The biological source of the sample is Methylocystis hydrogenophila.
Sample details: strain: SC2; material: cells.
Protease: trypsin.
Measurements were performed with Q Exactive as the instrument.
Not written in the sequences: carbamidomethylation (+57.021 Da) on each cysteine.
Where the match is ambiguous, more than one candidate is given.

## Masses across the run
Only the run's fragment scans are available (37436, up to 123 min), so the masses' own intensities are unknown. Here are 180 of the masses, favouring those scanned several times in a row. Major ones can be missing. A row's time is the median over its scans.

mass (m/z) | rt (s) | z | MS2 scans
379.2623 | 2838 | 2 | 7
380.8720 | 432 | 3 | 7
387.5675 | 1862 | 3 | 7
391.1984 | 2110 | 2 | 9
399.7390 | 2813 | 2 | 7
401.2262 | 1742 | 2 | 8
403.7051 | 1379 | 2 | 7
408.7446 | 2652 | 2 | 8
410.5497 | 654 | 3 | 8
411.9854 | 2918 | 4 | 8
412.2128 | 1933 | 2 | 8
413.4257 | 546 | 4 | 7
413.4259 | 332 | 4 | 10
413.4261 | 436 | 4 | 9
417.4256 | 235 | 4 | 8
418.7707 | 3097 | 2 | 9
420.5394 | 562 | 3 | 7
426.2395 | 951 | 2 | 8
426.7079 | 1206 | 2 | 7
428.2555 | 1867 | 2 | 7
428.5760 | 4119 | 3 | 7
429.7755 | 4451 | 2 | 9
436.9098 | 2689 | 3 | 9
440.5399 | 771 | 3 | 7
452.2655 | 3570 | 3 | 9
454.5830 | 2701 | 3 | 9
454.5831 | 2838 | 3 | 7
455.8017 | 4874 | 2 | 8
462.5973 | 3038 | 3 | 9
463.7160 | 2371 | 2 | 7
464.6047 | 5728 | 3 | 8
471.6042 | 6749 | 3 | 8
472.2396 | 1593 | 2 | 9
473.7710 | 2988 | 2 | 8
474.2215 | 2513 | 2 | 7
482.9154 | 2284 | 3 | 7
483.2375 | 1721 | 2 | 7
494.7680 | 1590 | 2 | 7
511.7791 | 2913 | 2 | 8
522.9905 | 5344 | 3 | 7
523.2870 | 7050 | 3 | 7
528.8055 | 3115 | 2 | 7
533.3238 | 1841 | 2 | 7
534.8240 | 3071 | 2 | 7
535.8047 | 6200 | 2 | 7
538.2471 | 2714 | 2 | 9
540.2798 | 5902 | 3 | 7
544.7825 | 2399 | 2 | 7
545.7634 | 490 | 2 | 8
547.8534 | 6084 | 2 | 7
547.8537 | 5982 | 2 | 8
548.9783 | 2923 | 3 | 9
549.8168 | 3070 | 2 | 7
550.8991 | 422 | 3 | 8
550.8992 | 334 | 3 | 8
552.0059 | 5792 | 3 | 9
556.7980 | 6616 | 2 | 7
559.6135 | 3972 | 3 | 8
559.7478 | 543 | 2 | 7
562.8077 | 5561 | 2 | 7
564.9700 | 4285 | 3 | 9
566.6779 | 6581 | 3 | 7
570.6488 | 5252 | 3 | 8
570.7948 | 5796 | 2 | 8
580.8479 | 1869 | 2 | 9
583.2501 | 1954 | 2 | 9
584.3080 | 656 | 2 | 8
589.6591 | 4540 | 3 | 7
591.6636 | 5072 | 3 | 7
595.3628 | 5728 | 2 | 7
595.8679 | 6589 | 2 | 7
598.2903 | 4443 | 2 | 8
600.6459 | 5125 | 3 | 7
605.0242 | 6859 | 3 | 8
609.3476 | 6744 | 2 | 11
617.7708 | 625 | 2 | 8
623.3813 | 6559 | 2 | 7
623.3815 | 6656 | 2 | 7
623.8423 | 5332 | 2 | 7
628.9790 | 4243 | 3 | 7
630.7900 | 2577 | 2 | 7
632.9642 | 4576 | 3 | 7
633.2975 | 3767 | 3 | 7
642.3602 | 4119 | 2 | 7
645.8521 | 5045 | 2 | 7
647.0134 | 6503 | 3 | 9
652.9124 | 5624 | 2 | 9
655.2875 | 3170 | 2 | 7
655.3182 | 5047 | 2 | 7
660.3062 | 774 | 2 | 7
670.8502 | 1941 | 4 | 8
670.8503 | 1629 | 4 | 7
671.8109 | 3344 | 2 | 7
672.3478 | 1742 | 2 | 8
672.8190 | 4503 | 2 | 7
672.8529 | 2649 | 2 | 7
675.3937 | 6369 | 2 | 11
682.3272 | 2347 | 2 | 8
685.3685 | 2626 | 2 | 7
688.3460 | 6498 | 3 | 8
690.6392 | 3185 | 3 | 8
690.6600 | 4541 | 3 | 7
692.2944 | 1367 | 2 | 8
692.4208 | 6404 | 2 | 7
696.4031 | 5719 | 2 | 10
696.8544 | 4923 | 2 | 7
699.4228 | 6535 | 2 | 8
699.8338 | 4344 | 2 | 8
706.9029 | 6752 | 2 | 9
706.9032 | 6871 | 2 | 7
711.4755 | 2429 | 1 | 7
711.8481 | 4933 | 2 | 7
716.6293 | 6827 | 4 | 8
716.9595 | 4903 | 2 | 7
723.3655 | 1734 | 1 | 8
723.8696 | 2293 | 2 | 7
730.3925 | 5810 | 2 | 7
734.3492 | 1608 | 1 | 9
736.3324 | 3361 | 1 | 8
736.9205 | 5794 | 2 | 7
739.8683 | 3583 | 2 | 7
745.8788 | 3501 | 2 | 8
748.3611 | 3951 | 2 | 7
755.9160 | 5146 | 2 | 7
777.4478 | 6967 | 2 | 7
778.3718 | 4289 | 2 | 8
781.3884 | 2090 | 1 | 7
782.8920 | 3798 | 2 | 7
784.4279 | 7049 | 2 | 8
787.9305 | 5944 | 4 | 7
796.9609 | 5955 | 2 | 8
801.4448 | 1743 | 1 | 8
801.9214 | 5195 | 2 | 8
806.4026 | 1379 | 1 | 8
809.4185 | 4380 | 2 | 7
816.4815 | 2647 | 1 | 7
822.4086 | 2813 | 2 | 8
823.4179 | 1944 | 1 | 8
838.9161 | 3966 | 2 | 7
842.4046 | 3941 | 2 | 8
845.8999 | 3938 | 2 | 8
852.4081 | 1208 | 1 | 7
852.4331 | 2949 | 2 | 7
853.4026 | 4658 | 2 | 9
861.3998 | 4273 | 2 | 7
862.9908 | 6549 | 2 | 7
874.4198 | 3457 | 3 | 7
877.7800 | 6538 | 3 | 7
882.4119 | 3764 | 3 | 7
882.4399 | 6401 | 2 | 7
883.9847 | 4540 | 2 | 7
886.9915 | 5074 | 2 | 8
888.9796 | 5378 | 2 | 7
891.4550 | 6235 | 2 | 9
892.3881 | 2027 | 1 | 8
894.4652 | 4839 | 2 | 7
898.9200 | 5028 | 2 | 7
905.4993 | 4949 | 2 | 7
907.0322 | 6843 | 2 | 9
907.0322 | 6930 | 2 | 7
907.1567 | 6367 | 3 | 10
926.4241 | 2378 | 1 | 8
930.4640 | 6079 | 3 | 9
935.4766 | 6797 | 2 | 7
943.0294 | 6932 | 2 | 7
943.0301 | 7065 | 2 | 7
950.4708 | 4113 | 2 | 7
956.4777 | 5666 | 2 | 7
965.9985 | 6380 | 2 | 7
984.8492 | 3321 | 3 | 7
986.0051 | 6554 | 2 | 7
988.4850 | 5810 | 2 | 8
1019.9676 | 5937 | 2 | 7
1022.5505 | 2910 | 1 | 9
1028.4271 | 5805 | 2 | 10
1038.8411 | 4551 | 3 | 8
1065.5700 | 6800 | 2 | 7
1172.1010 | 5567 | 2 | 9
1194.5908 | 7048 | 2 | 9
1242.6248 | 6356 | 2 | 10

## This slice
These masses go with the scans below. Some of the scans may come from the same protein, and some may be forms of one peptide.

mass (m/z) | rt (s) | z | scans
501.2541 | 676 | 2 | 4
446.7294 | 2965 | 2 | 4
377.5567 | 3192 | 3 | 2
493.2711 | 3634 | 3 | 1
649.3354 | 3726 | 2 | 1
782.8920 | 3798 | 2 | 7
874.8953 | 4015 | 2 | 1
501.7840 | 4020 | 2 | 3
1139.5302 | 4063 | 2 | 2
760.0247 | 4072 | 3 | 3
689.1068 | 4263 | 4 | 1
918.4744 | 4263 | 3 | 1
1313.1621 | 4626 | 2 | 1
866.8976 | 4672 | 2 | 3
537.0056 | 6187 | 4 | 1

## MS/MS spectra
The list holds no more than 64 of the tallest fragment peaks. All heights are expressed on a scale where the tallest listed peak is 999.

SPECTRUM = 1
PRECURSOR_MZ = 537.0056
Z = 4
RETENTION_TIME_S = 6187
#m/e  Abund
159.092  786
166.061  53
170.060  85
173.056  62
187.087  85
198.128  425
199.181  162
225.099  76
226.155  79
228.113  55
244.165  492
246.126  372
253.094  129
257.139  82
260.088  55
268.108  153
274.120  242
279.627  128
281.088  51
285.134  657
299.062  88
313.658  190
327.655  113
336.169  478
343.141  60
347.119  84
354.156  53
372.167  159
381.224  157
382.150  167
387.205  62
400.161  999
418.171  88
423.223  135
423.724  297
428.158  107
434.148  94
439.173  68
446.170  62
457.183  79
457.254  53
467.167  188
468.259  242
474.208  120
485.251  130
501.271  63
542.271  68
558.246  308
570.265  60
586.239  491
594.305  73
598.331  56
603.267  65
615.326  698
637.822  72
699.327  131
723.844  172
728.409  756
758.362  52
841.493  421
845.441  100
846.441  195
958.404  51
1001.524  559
Peak labels:
244.17: y2
381.22: y3
468.26: y4
615.33: y5
728.41: y6
841.49: y7
1001.52: y8
594.31: y9^2
637.82: y10^2
723.84: y12^2
285.13: b2
400.16: b3
586.24: b4
699.33: b5
958.40: b8
226.16: y2-H2O
382.15: b3-H2O
257.14: a2
372.17: a3
558.25: a4
173.06: internal GD
225.10: internal SH
246.13: internal SW-CO
253.09: internal HD
260.09: internal GDS
274.12: internal SW
347.12: internal WC
387.21: internal CIL
434.15: internal SWC
439.17: internal HDW
446.17: internal GDSW
485.25: internal LFSH
159.09: imm W
Sequences that fit:
1. FHDWIGDSWCILFSHPK | almost certain
From: Peroxiredoxin (F7D13_02415, A0ABX6EE89, Methylocystis rosea)

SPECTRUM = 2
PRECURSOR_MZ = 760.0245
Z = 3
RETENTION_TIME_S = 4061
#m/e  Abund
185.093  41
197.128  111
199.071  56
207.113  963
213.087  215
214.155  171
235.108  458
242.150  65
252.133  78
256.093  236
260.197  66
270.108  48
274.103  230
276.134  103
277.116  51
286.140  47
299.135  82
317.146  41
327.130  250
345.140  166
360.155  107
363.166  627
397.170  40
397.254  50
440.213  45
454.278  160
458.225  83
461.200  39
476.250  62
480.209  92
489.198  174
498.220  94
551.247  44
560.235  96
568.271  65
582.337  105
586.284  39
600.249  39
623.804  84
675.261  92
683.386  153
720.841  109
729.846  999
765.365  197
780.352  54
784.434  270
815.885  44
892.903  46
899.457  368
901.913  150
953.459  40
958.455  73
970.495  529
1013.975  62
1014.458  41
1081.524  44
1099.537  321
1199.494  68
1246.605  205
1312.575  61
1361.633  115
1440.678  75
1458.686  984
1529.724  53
Peak labels:
260.20: y2
397.25: y3
454.28: y4
582.34: y5
683.39: y6
784.43: y7
899.46: y8
970.50: y9
1099.54: y10
1246.61: y11
623.80: y11^2
1361.63: y12
1458.69: y13
729.85: y13^2
1529.72: y14
765.37: y14^2
815.89: y15^2
901.91: y17^2
958.46: y18^2
235.11: b2
363.17: b3
476.25: b4
953.46: y9-NH3
1081.52: y10-H2O
1440.68: y13-H2O
720.84: y13-H2O^2
892.90: y17-H2O^2
1013.98: y19-NH3^2
1014.46: b10-H2O
207.11: a2
185.09: internal PD-CO
213.09: internal PD
214.16: internal QI-CO
242.15: internal QI
256.09: internal GDT-H2O
274.10: internal GDT
276.13: internal FQ
277.12: internal FE
286.14: internal IGD
345.14: internal GDTA
360.16: internal PDF
489.20: internal PDFE
560.24: internal PDFEA
675.26: internal PDFEAD
Sequences that fit:
1. SFQIGDTAPDFEADTTQGHIK | almost certain
From: a variant or close relative of Peroxiredoxin (F7D13_02415, A0ABX6EE89, Methylocystis rosea)

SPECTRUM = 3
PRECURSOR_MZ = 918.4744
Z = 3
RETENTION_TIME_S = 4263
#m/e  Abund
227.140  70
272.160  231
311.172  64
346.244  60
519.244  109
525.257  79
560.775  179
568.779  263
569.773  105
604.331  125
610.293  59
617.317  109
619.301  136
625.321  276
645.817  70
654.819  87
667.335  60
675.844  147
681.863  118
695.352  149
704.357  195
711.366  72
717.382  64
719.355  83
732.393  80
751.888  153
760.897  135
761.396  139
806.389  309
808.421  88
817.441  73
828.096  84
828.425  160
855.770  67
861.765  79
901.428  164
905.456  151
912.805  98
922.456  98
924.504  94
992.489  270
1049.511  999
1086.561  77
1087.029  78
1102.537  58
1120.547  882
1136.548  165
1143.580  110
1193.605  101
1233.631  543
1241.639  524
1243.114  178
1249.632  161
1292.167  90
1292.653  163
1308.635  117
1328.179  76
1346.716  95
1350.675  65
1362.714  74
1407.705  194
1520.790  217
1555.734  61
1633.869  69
Peak labels:
346.24: y3
604.33: y5
719.36: y6
806.39: y7
905.46: y8
992.49: y9
1049.51: y10
525.26: y10^2
1120.55: y11
560.78: y11^2
1233.63: y12
617.32: y12^2
1346.72: y13
1086.56: y20^2
1143.58: y21^2
1241.64: y23^2
828.10: y23^3
1292.17: y24^2
272.16: b3
924.50: b8
1193.61: b11
1308.64: b12
654.82: b12^2
1407.71: b13
704.36: b13^2
1520.79: b14
760.90: b14^2
1633.87: b15
817.44: b15^2
1102.54: y11-H2O
645.82: b12-H2O^2
695.35: b13-H2O^2
751.89: b14-H2O^2
912.81: parent-NH3^3
311.17: internal PVN
761.40: b14^2 iso1
828.43: y23^3 iso1
Sequences that fit:
1. VATPVNWRPGDDVIIAGSVSDEEAKK | almost certain
From: Peroxiredoxin (F7D13_02415, A0ABX6EE89, Methylocystis rosea)

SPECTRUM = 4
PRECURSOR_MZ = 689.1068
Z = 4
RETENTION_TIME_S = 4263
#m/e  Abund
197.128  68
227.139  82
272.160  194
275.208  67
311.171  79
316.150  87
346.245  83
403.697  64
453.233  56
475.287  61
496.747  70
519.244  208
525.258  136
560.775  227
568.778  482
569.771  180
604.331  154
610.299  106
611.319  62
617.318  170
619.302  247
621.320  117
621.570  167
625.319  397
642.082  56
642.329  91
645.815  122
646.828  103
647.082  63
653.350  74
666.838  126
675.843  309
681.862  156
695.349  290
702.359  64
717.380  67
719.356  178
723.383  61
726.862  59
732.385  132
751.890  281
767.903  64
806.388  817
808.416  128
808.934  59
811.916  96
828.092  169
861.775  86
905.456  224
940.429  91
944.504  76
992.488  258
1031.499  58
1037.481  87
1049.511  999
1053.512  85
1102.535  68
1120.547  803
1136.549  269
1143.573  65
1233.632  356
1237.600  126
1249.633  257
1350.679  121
The same neutral mass as scan 3, at another charge and at about the same time. Recurring here: that scan's y10, y10^2, y11, y11^2, y12, y12^2, y21^2 and y23^3.
Peak labels:
275.21: y2
346.25: y3
475.29: y4
604.33: y5
719.36: y6
806.39: y7
403.70: y7^2
905.46: y8
453.23: y8^2
992.49: y9
496.75: y9^2
1049.51: y10
525.26: y10^2
1120.55: y11
560.78: y11^2
1233.63: y12
617.32: y12^2
1143.57: y21^2
828.09: y23^3
621.32: y23^4
861.78: y24^3
272.16: b3
1031.50: y10-H2O
1102.54: y11-H2O
645.82: b12-H2O^2
695.35: b13-H2O^2
751.89: b14-H2O^2
197.13: internal PV
311.17: internal PVN
653.35: internal PVNWR
621.57: y23^4 iso1
Sequences that fit:
1. VATPVNWRPGDDVIIAGSVSDEEAKK | almost certain
From: Peroxiredoxin (F7D13_02415, A0ABX6EE89, Methylocystis rosea)

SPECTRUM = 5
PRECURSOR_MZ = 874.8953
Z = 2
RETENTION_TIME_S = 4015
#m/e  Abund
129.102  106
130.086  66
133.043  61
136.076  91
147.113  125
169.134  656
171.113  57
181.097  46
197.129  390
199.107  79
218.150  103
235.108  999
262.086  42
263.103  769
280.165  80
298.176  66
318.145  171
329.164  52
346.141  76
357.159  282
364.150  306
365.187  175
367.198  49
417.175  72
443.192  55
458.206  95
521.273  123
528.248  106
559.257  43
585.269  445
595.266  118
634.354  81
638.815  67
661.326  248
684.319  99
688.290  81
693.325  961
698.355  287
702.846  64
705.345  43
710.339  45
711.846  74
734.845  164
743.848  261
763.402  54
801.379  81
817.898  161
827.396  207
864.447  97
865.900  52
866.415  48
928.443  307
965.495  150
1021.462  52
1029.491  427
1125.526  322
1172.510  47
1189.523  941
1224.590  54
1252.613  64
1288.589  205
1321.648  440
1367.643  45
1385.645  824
Peak labels:
147.11: y1
218.15: y2
365.19: y3
528.25: y4
585.27: y5
698.36: y6
827.40: y7
928.44: y8
1029.49: y9
1189.52: y10
595.27: y10^2
1288.59: y11
1385.65: y12
693.33: y12^2
743.85: y13^2
263.10: b2
364.15: b3
129.10: y1-H2O
130.09: y1-NH3
521.27: y5-CH4SO
634.35: y6-CH4SO
763.40: y7-CH4SO
864.45: y8-CH4SO
965.50: y9-CH4SO
1125.53: y10-CH4SO
1224.59: y11-CH4SO
1321.65: y12-CH4SO
1367.64: y12-H2O
661.33: y12-CH4SO^2
684.32: y12-H2O^2
711.85: y13-CH4SO^2
734.85: y13-H2O^2
346.14: b3-H2O
443.19: b4-H2O
235.11: a2
169.13: internal PV-CO
171.11: internal LG
181.10: internal TP-H2O
197.13: internal PV
199.11: internal TP
262.09: internal CT
280.17: internal TPV-H2O
298.18: internal TPV
357.16: internal PVC
458.21: internal TPVC
559.26: internal PVCTT
133.04: imm C(cam)
136.08: imm Y
Sequences that fit:
1. DFTPVCTTELGYM[Oxidation]AK | almost certain
From: Peroxiredoxin (F7D13_02415, A0ABX6EE89, Methylocystis rosea)

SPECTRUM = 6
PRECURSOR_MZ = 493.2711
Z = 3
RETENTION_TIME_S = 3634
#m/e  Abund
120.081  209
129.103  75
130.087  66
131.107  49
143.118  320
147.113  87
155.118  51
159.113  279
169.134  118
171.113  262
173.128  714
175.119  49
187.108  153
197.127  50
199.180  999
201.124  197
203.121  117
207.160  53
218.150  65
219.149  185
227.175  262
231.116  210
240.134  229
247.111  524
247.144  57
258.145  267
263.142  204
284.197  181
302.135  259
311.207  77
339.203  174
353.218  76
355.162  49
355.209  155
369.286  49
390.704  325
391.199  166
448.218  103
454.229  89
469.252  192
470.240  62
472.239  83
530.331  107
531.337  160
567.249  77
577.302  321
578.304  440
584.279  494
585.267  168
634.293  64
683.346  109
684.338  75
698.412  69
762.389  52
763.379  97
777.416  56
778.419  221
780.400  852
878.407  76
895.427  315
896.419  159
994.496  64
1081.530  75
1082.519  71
Peak labels:
147.11: y1
218.15: y2
355.21: y3
469.25: y4
584.28: y5
683.35: y6
780.40: y7
390.70: y7^2
895.43: y8
448.22: y8^2
994.50: y9
1081.53: y10
227.18: b2
284.20: b3
698.41: b7
129.10: y1-H2O
130.09: y1-NH3
201.12: y2-NH3
567.25: y5-NH3
762.39: y7-H2O
763.38: y7-NH3
878.41: y8-NH3
199.18: a2
143.12: internal IG-CO
159.11: internal SV-CO
169.13: internal PV-CO
171.11: internal IG
187.11: internal SV
197.13: internal PV
240.13: internal GLS-H2O
258.15: internal GLS
302.14: internal SVD
634.29: internal PVDNHA
Sequences that fit:
1. IIGLSVDPVDNHAK | almost certain
From: Peroxiredoxin (F7D13_02415, A0ABX6EE89, Methylocystis rosea)

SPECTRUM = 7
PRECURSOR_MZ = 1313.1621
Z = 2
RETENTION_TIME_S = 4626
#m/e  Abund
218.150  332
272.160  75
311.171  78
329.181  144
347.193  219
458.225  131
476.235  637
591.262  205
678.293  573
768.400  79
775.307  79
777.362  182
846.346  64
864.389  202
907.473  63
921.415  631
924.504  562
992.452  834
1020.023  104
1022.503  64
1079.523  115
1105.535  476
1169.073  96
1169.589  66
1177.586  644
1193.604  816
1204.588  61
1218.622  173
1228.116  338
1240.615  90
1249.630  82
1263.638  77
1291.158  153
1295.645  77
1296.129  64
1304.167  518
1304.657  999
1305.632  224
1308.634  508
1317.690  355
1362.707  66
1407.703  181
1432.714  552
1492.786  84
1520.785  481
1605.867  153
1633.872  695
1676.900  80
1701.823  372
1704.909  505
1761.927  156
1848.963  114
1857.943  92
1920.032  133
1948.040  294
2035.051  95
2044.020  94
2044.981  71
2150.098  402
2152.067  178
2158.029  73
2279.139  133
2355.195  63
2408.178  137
Against scan 4, the neutral mass is about 128.09 Da lighter. Recurring here: scan 4's b3. Shifted by that mass: scan 4's y3 to 218.15 (y2 here), y4 to 347.19 (y3 here), y5 to 476.24 (y4 here), y6 to 591.26 (y5 here), y7 to 678.29 (y6 here).
Peak labels:
218.15: y2
347.19: y3
476.24: y4
591.26: y5
678.29: y6
777.36: y7
864.39: y8
921.42: y9
992.45: y10
1105.54: y11
1218.62: y12
1317.69: y13
1432.71: y14
1701.82: y17
1022.50: y19^2
2158.03: y20
1079.52: y20^2
1177.59: y22^2
1228.12: y23^2
1263.64: y24^2
272.16: b3
768.40: b7
924.50: b8
1193.60: b11
1308.63: b12
1407.70: b13
1520.79: b14
1633.87: b15
1704.91: b16
1761.93: b17
1848.96: b18
1948.04: b19
2035.05: b20
2150.10: b21
2279.14: b22
2408.18: b23
1204.59: b23^2
329.18: y3-H2O
458.23: y4-H2O
1169.07: y22-NH3^2
907.47: b8-NH3
1492.79: a14
1605.87: a15
1920.03: a19
1304.17: parent-H2O^2
1304.66: parent-NH3^2
311.17: internal PVN
Sequences that fit:
1. VATPVNWRPGDDVIIAGSVSDEEAK | almost certain
From: Peroxiredoxin (F7D13_02415, A0ABX6EE89, Methylocystis rosea)

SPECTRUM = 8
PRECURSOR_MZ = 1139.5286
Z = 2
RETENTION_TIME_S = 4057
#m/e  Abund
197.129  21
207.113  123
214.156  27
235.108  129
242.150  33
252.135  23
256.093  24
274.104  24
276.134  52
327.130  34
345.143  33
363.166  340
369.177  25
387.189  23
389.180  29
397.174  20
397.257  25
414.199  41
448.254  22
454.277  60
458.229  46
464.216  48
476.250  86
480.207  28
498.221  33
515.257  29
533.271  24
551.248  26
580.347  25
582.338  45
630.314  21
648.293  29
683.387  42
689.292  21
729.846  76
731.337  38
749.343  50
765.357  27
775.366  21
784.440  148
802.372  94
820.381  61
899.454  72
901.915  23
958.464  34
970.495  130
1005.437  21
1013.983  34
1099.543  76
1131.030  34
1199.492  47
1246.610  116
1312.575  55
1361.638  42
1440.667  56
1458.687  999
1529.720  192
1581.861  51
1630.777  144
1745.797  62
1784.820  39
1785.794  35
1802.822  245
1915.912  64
The same neutral mass as scan 2, at another charge and at about the same time. The peaks in common include that scan's y11, y12, y13, y13^2, y14, y14^2, y17^2 and y18^2.
Peak labels:
397.26: y3
454.28: y4
582.34: y5
683.39: y6
784.44: y7
899.45: y8
970.50: y9
1099.54: y10
1246.61: y11
1361.64: y12
1458.69: y13
729.85: y13^2
1529.72: y14
765.36: y14^2
1630.78: y15
1745.80: y16
1802.82: y17
901.92: y17^2
1915.91: y18
958.46: y18^2
235.11: b2
363.17: b3
476.25: b4
533.27: b5
648.29: b6
749.34: b7
820.38: b8
1440.67: y13-H2O
1784.82: y17-H2O
1785.79: y17-NH3
1013.98: y19-NH3^2
515.26: b5-H2O
731.34: b7-H2O
802.37: b8-H2O
207.11: a2
448.25: a4
1131.03: parent-NH3^2
214.16: internal QI-CO
242.15: internal QI
256.09: internal GDT-H2O
274.10: internal GDT
276.13: internal FQ
345.14: internal GDTA
387.19: internal IGDT
414.20: internal QIGD
Sequences that fit:
1. SFQIGDTAPDFEADTTQGHIK | almost certain
From: a variant or close relative of Peroxiredoxin (F7D13_02415, A0ABX6EE89, Methylocystis rosea)

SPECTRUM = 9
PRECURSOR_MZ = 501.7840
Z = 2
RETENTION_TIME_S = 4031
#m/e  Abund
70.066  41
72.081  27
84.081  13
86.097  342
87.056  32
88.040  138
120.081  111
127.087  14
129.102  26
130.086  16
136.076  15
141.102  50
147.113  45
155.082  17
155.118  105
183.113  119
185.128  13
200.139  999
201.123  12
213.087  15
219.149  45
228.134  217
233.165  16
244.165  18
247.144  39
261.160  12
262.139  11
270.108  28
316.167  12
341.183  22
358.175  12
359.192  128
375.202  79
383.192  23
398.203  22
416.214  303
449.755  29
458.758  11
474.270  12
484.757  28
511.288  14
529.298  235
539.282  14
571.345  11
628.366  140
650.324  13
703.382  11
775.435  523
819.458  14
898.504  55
Peak labels:
147.11: y1
262.14: y2
359.19: y3
416.21: y4
529.30: y5
628.37: y6
775.44: y7
228.13: b2
375.20: b3
474.27: b4
129.10: y1-H2O
130.09: y1-NH3
341.18: y3-H2O
398.20: y4-H2O
511.29: y5-H2O
358.18: b3-NH3
87.06: a1
200.14: a2
127.09: internal GP-CO
155.08: internal GP
213.09: internal PD
219.15: internal FV-CO
233.17: internal IF-CO
247.14: internal FV
261.16: internal IF
270.11: internal GPD
383.19: internal IGPD
70.07: imm P
72.08: imm V
84.08: imm K-NH3
86.10: imm L/I
88.04: imm D
120.08: imm F
Sequences that fit:
1. NIFVIGPDK | almost certain
From: Peroxiredoxin (F7D13_02415, A0ABX6EE89, Methylocystis rosea)

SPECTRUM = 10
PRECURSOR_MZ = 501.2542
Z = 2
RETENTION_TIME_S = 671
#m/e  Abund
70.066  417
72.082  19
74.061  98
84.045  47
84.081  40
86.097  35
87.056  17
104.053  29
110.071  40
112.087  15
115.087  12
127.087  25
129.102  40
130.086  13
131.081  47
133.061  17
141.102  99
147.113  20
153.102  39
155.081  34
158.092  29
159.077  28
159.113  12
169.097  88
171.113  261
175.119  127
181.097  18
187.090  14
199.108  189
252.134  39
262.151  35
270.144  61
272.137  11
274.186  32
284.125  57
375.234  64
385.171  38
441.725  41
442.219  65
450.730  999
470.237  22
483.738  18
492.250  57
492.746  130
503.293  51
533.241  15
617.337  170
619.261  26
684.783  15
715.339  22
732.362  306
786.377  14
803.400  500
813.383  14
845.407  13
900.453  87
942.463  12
Peak labels:
175.12: y1
274.19: y2
375.23: y3
503.29: y4
617.34: y5
732.36: y6
803.40: y7
900.45: y8
450.73: y8^2
199.11: b2
270.14: b3
385.17: b4
158.09: y1-NH3
715.34: y6-NH3
786.38: y7-NH3
441.73: y8-H2O^2
442.22: y8-NH3^2
181.10: b2-H2O
252.13: b3-H2O
74.06: a1
171.11: a2
492.25: parent-H2O^2
492.75: parent-NH3^2
141.10: internal PA-CO
169.10: internal PA
284.13: internal PAD
70.07: imm P
72.08: imm V
84.05: imm Q-NH3
87.06: imm N
112.09: imm R-NH3
Sequences that fit:
1. TPADNQTVR | almost certain
From: Peroxiredoxin (F7D13_02415, A0ABX6EE89, Methylocystis rosea)

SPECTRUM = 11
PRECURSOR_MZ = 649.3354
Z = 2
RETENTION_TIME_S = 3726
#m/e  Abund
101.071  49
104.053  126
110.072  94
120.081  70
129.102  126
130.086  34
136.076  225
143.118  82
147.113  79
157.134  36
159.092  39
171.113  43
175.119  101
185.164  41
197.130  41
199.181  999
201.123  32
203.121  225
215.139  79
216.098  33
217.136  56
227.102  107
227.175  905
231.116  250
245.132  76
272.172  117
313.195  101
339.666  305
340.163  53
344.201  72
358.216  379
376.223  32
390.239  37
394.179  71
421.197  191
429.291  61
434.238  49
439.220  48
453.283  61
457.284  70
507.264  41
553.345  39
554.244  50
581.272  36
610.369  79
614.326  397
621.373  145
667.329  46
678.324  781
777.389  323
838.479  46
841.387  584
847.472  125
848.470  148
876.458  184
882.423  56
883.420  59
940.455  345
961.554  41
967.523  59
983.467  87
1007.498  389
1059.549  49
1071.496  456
Peak labels:
175.12: y1
434.24: y4
581.27: y5
678.32: y6
339.67: y6^2
841.39: y7
421.20: y7^2
940.46: y8
1071.50: y9
227.18: b2
358.22: b3
457.28: b4
614.33: y6-CH4SO
777.39: y7-CH4SO
876.46: y8-CH4SO
1007.50: y9-CH4SO
1059.55: b10-CH4SO
199.18: a2
429.29: a4
203.12: internal MV-CO
217.14: internal IM-CO
231.12: internal MV
245.13: internal IM
344.20: internal IMV
394.18: internal MVY
507.26: internal IMVY
104.05: imm M
136.08: imm Y
Sequences that fit:
1. LIMVYPM[Oxidation]TTGR | almost certain
From: Peroxiredoxin (F7D13_02415, A0ABX6EE89, Methylocystis rosea)
Likely interfering peptide: KPNIPAPEITSQIDYEK, 3+, precursor 648.34. Ions: y1 147.11, y3 439.22, b4 453.28, y4 554.24, b6 621.37, y5 667.33, b8 847.47, y7 882.42, y8 983.47

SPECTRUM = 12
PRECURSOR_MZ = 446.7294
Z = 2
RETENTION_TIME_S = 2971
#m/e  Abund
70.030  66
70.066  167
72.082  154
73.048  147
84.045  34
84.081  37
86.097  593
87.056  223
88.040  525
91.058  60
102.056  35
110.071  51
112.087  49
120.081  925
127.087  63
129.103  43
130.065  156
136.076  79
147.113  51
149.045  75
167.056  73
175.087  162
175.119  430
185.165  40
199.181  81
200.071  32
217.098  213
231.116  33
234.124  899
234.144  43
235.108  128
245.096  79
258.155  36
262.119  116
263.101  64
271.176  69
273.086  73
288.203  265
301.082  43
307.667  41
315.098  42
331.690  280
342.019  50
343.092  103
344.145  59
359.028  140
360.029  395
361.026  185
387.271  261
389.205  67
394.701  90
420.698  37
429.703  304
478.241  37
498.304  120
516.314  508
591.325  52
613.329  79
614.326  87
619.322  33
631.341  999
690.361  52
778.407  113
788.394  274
Peak labels:
175.12: y1
288.20: y2
387.27: y3
516.31: y4
631.34: y5
778.41: y6
262.12: b2
271.18: y2-NH3
498.30: y4-H2O
613.33: y5-H2O
87.06: a1
234.12: a2
235.11: internal FD-CO
263.10: internal FD
344.15: internal DEV
72.08: imm V
84.05: imm E-H2O
86.10: imm L/I
88.04: imm D
102.06: imm E
112.09: imm R-NH3
120.08: imm F
Sequences that fit:
1. NFDEVLR | almost certain
From: Peroxiredoxin (F7D13_02415, A0ABX6EE89, Methylocystis rosea)

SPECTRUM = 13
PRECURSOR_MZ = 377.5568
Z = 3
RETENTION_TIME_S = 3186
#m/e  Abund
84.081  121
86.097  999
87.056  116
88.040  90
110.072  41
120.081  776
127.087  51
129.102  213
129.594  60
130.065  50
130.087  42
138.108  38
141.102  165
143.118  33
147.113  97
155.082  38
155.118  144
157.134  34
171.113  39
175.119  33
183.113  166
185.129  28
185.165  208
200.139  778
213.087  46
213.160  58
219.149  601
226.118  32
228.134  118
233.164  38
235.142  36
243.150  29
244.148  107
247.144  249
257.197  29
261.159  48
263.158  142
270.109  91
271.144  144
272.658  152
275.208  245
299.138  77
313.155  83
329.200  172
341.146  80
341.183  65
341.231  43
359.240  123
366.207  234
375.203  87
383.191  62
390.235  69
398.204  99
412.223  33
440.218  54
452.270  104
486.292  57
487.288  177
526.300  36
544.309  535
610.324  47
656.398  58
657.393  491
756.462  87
Relative to scan 9, the neutral mass is about 128.10 Da heavier. The peaks in common include that scan's b2, b3 and y1. Moved by the same mass: that scan's y2 to 390.24 (y3 here), y3 to 487.29 (y4 here), y4 to 544.31 (y5 here), y5 to 657.39 (y6 here), y6 to 756.46 (y7 here).
Peak labels:
147.11: y1
275.21: y2
138.11: y2^2
390.24: y3
487.29: y4
244.15: y4^2
544.31: y5
272.66: y5^2
657.39: y6
329.20: y6^2
756.46: y7
452.27: y8^2
228.13: b2
375.20: b3
129.10: y1-H2O
130.09: y1-NH3
257.20: y2-H2O
129.59: y2-NH3^2
235.14: y4-H2O^2
526.30: y5-H2O
87.06: a1
200.14: a2
127.09: internal GP-CO
143.12: internal IG-CO
155.08: internal GP
171.11: internal IG
185.17: internal VI-CO
213.09: internal PD
213.16: internal VI
219.15: internal FV-CO
233.16: internal IF-CO
247.14: internal FV
261.16: internal IF
270.11: internal GPD
341.18: internal PDK
383.19: internal IGPD
398.20: internal GPDK
84.08: imm K-NH3
86.10: imm L/I
88.04: imm D
120.08: imm F
Sequences that fit:
1. NIFVIGPDKK | almost certain
From: Peroxiredoxin (F7D13_02415, A0ABX6EE89, Methylocystis rosea)

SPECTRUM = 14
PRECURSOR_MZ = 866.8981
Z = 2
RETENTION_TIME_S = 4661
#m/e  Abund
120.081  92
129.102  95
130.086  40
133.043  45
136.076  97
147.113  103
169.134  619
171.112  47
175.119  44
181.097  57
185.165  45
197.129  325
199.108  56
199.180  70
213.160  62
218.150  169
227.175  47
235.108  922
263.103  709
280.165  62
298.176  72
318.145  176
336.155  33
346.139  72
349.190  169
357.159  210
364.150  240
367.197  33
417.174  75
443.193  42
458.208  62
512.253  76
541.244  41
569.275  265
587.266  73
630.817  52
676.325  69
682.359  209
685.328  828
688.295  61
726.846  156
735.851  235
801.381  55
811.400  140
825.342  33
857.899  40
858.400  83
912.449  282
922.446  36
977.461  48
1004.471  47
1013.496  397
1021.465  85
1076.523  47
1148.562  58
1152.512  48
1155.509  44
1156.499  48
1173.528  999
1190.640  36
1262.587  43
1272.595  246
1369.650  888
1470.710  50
Relative to scan 5, this peptide measures about 15.99 Da lighter. Recurring here: that scan's b2, b3, y1 and y2. Shifted by that mass: scan 5's y3 to 349.19, y4 to 512.25, y5 to 569.28, y6 to 682.36, y7 to 811.40.
Peak labels:
147.11: y1
218.15: y2
349.19: y3
512.25: y4
569.28: y5
682.36: y6
811.40: y7
912.45: y8
1013.50: y9
1173.53: y10
587.27: y10^2
1272.60: y11
1369.65: y12
685.33: y12^2
735.85: y13^2
263.10: b2
364.15: b3
129.10: y1-H2O
130.09: y1-NH3
1155.51: y10-H2O
1156.50: y10-NH3
676.33: y12-H2O^2
726.85: y13-H2O^2
346.14: b3-H2O
443.19: b4-H2O
235.11: a2
336.16: a3
857.90: parent-H2O^2
169.13: internal PV-CO
171.11: internal LG
181.10: internal TP-H2O
197.13: internal PV
199.11: internal TP
280.17: internal TPV-H2O
298.18: internal TPV
357.16: internal PVC
458.21: internal TPVC
688.30: internal PVCTTE
120.08: imm F
133.04: imm C(cam)
136.08: imm Y
858.40: parent-H2O^2 iso1
Sequences that fit:
1. DFTPVCTTELGYMAK | almost certain
From: Peroxiredoxin (F7D13_02415, A0ABX6EE89, Methylocystis rosea)

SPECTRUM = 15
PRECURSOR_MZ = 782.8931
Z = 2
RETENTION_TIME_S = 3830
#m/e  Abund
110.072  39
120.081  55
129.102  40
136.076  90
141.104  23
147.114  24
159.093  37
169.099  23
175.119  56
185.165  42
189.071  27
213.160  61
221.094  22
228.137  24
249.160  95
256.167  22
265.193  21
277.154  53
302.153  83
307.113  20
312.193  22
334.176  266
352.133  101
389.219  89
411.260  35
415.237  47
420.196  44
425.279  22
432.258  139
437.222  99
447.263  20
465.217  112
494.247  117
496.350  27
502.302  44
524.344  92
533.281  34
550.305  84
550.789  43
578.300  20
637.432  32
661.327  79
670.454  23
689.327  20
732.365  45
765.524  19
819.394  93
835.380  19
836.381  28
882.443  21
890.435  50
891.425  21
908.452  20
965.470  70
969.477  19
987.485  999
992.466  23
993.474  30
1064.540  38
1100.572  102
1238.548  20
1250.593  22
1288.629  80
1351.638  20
Peak labels:
175.12: y1
432.26: y4
661.33: y7
732.37: y8
819.39: y9
890.44: y10
987.49: y11
494.25: y11^2
1100.57: y12
550.79: y12^2
1288.63: y14
277.15: b2
334.18: b3
465.22: b4
578.30: b5
969.48: y11-H2O
249.16: a2
437.22: a4
550.31: a5
141.10: internal PA-CO
169.10: internal PA
189.07: internal GM
221.09: internal YG
302.15: internal GML
352.13: internal YGM
136.08: imm Y
Sequences that fit:
1. LYGMLPASAGGDASVR | almost certain
From: Peroxiredoxin (F7D13_02415, A0ABX6EE89, Methylocystis rosea)

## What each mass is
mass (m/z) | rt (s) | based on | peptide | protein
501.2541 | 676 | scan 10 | TPADNQTVR | Peroxiredoxin (A0ABX6EE89)
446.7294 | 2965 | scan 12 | NFDEVLR | Peroxiredoxin (A0ABX6EE89)
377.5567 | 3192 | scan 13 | NIFVIGPDKK | Peroxiredoxin (A0ABX6EE89)
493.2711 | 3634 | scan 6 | IIGLSVDPVDNHAK | Peroxiredoxin (A0ABX6EE89)
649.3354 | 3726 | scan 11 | LIMVYPM[Oxidation]TTGR | Peroxiredoxin (A0ABX6EE89)
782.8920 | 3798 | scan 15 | LYGMLPASAGGDASVR | Peroxiredoxin (A0ABX6EE89)
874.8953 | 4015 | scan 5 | DFTPVCTTELGYM[Oxidation]AK | Peroxiredoxin (A0ABX6EE89)
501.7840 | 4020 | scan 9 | NIFVIGPDK | Peroxiredoxin (A0ABX6EE89)
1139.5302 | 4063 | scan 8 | SFQIGDTAPDFEADTTQGHIK | a variant or close relative of Peroxiredoxin (A0ABX6EE89)
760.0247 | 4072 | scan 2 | SFQIGDTAPDFEADTTQGHIK | a variant or close relative of Peroxiredoxin (A0ABX6EE89)
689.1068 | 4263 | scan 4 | VATPVNWRPGDDVIIAGSVSDEEAKK | Peroxiredoxin (A0ABX6EE89)
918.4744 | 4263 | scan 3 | VATPVNWRPGDDVIIAGSVSDEEAKK | Peroxiredoxin (A0ABX6EE89)
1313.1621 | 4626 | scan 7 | VATPVNWRPGDDVIIAGSVSDEEAK | Peroxiredoxin (A0ABX6EE89)
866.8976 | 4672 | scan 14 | DFTPVCTTELGYMAK | Peroxiredoxin (A0ABX6EE89)
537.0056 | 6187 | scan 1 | FHDWIGDSWCILFSHPK | Peroxiredoxin (A0ABX6EE89)

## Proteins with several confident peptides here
- Scans 1, 2, 3, 4, 5, 6, 7, 8, 9, 10, 11, 12, 13, 14 and 15: 12 peptides of Peroxiredoxin (F7D13_02415, A0ABX6EE89, Methylocystis rosea) or of its close relatives.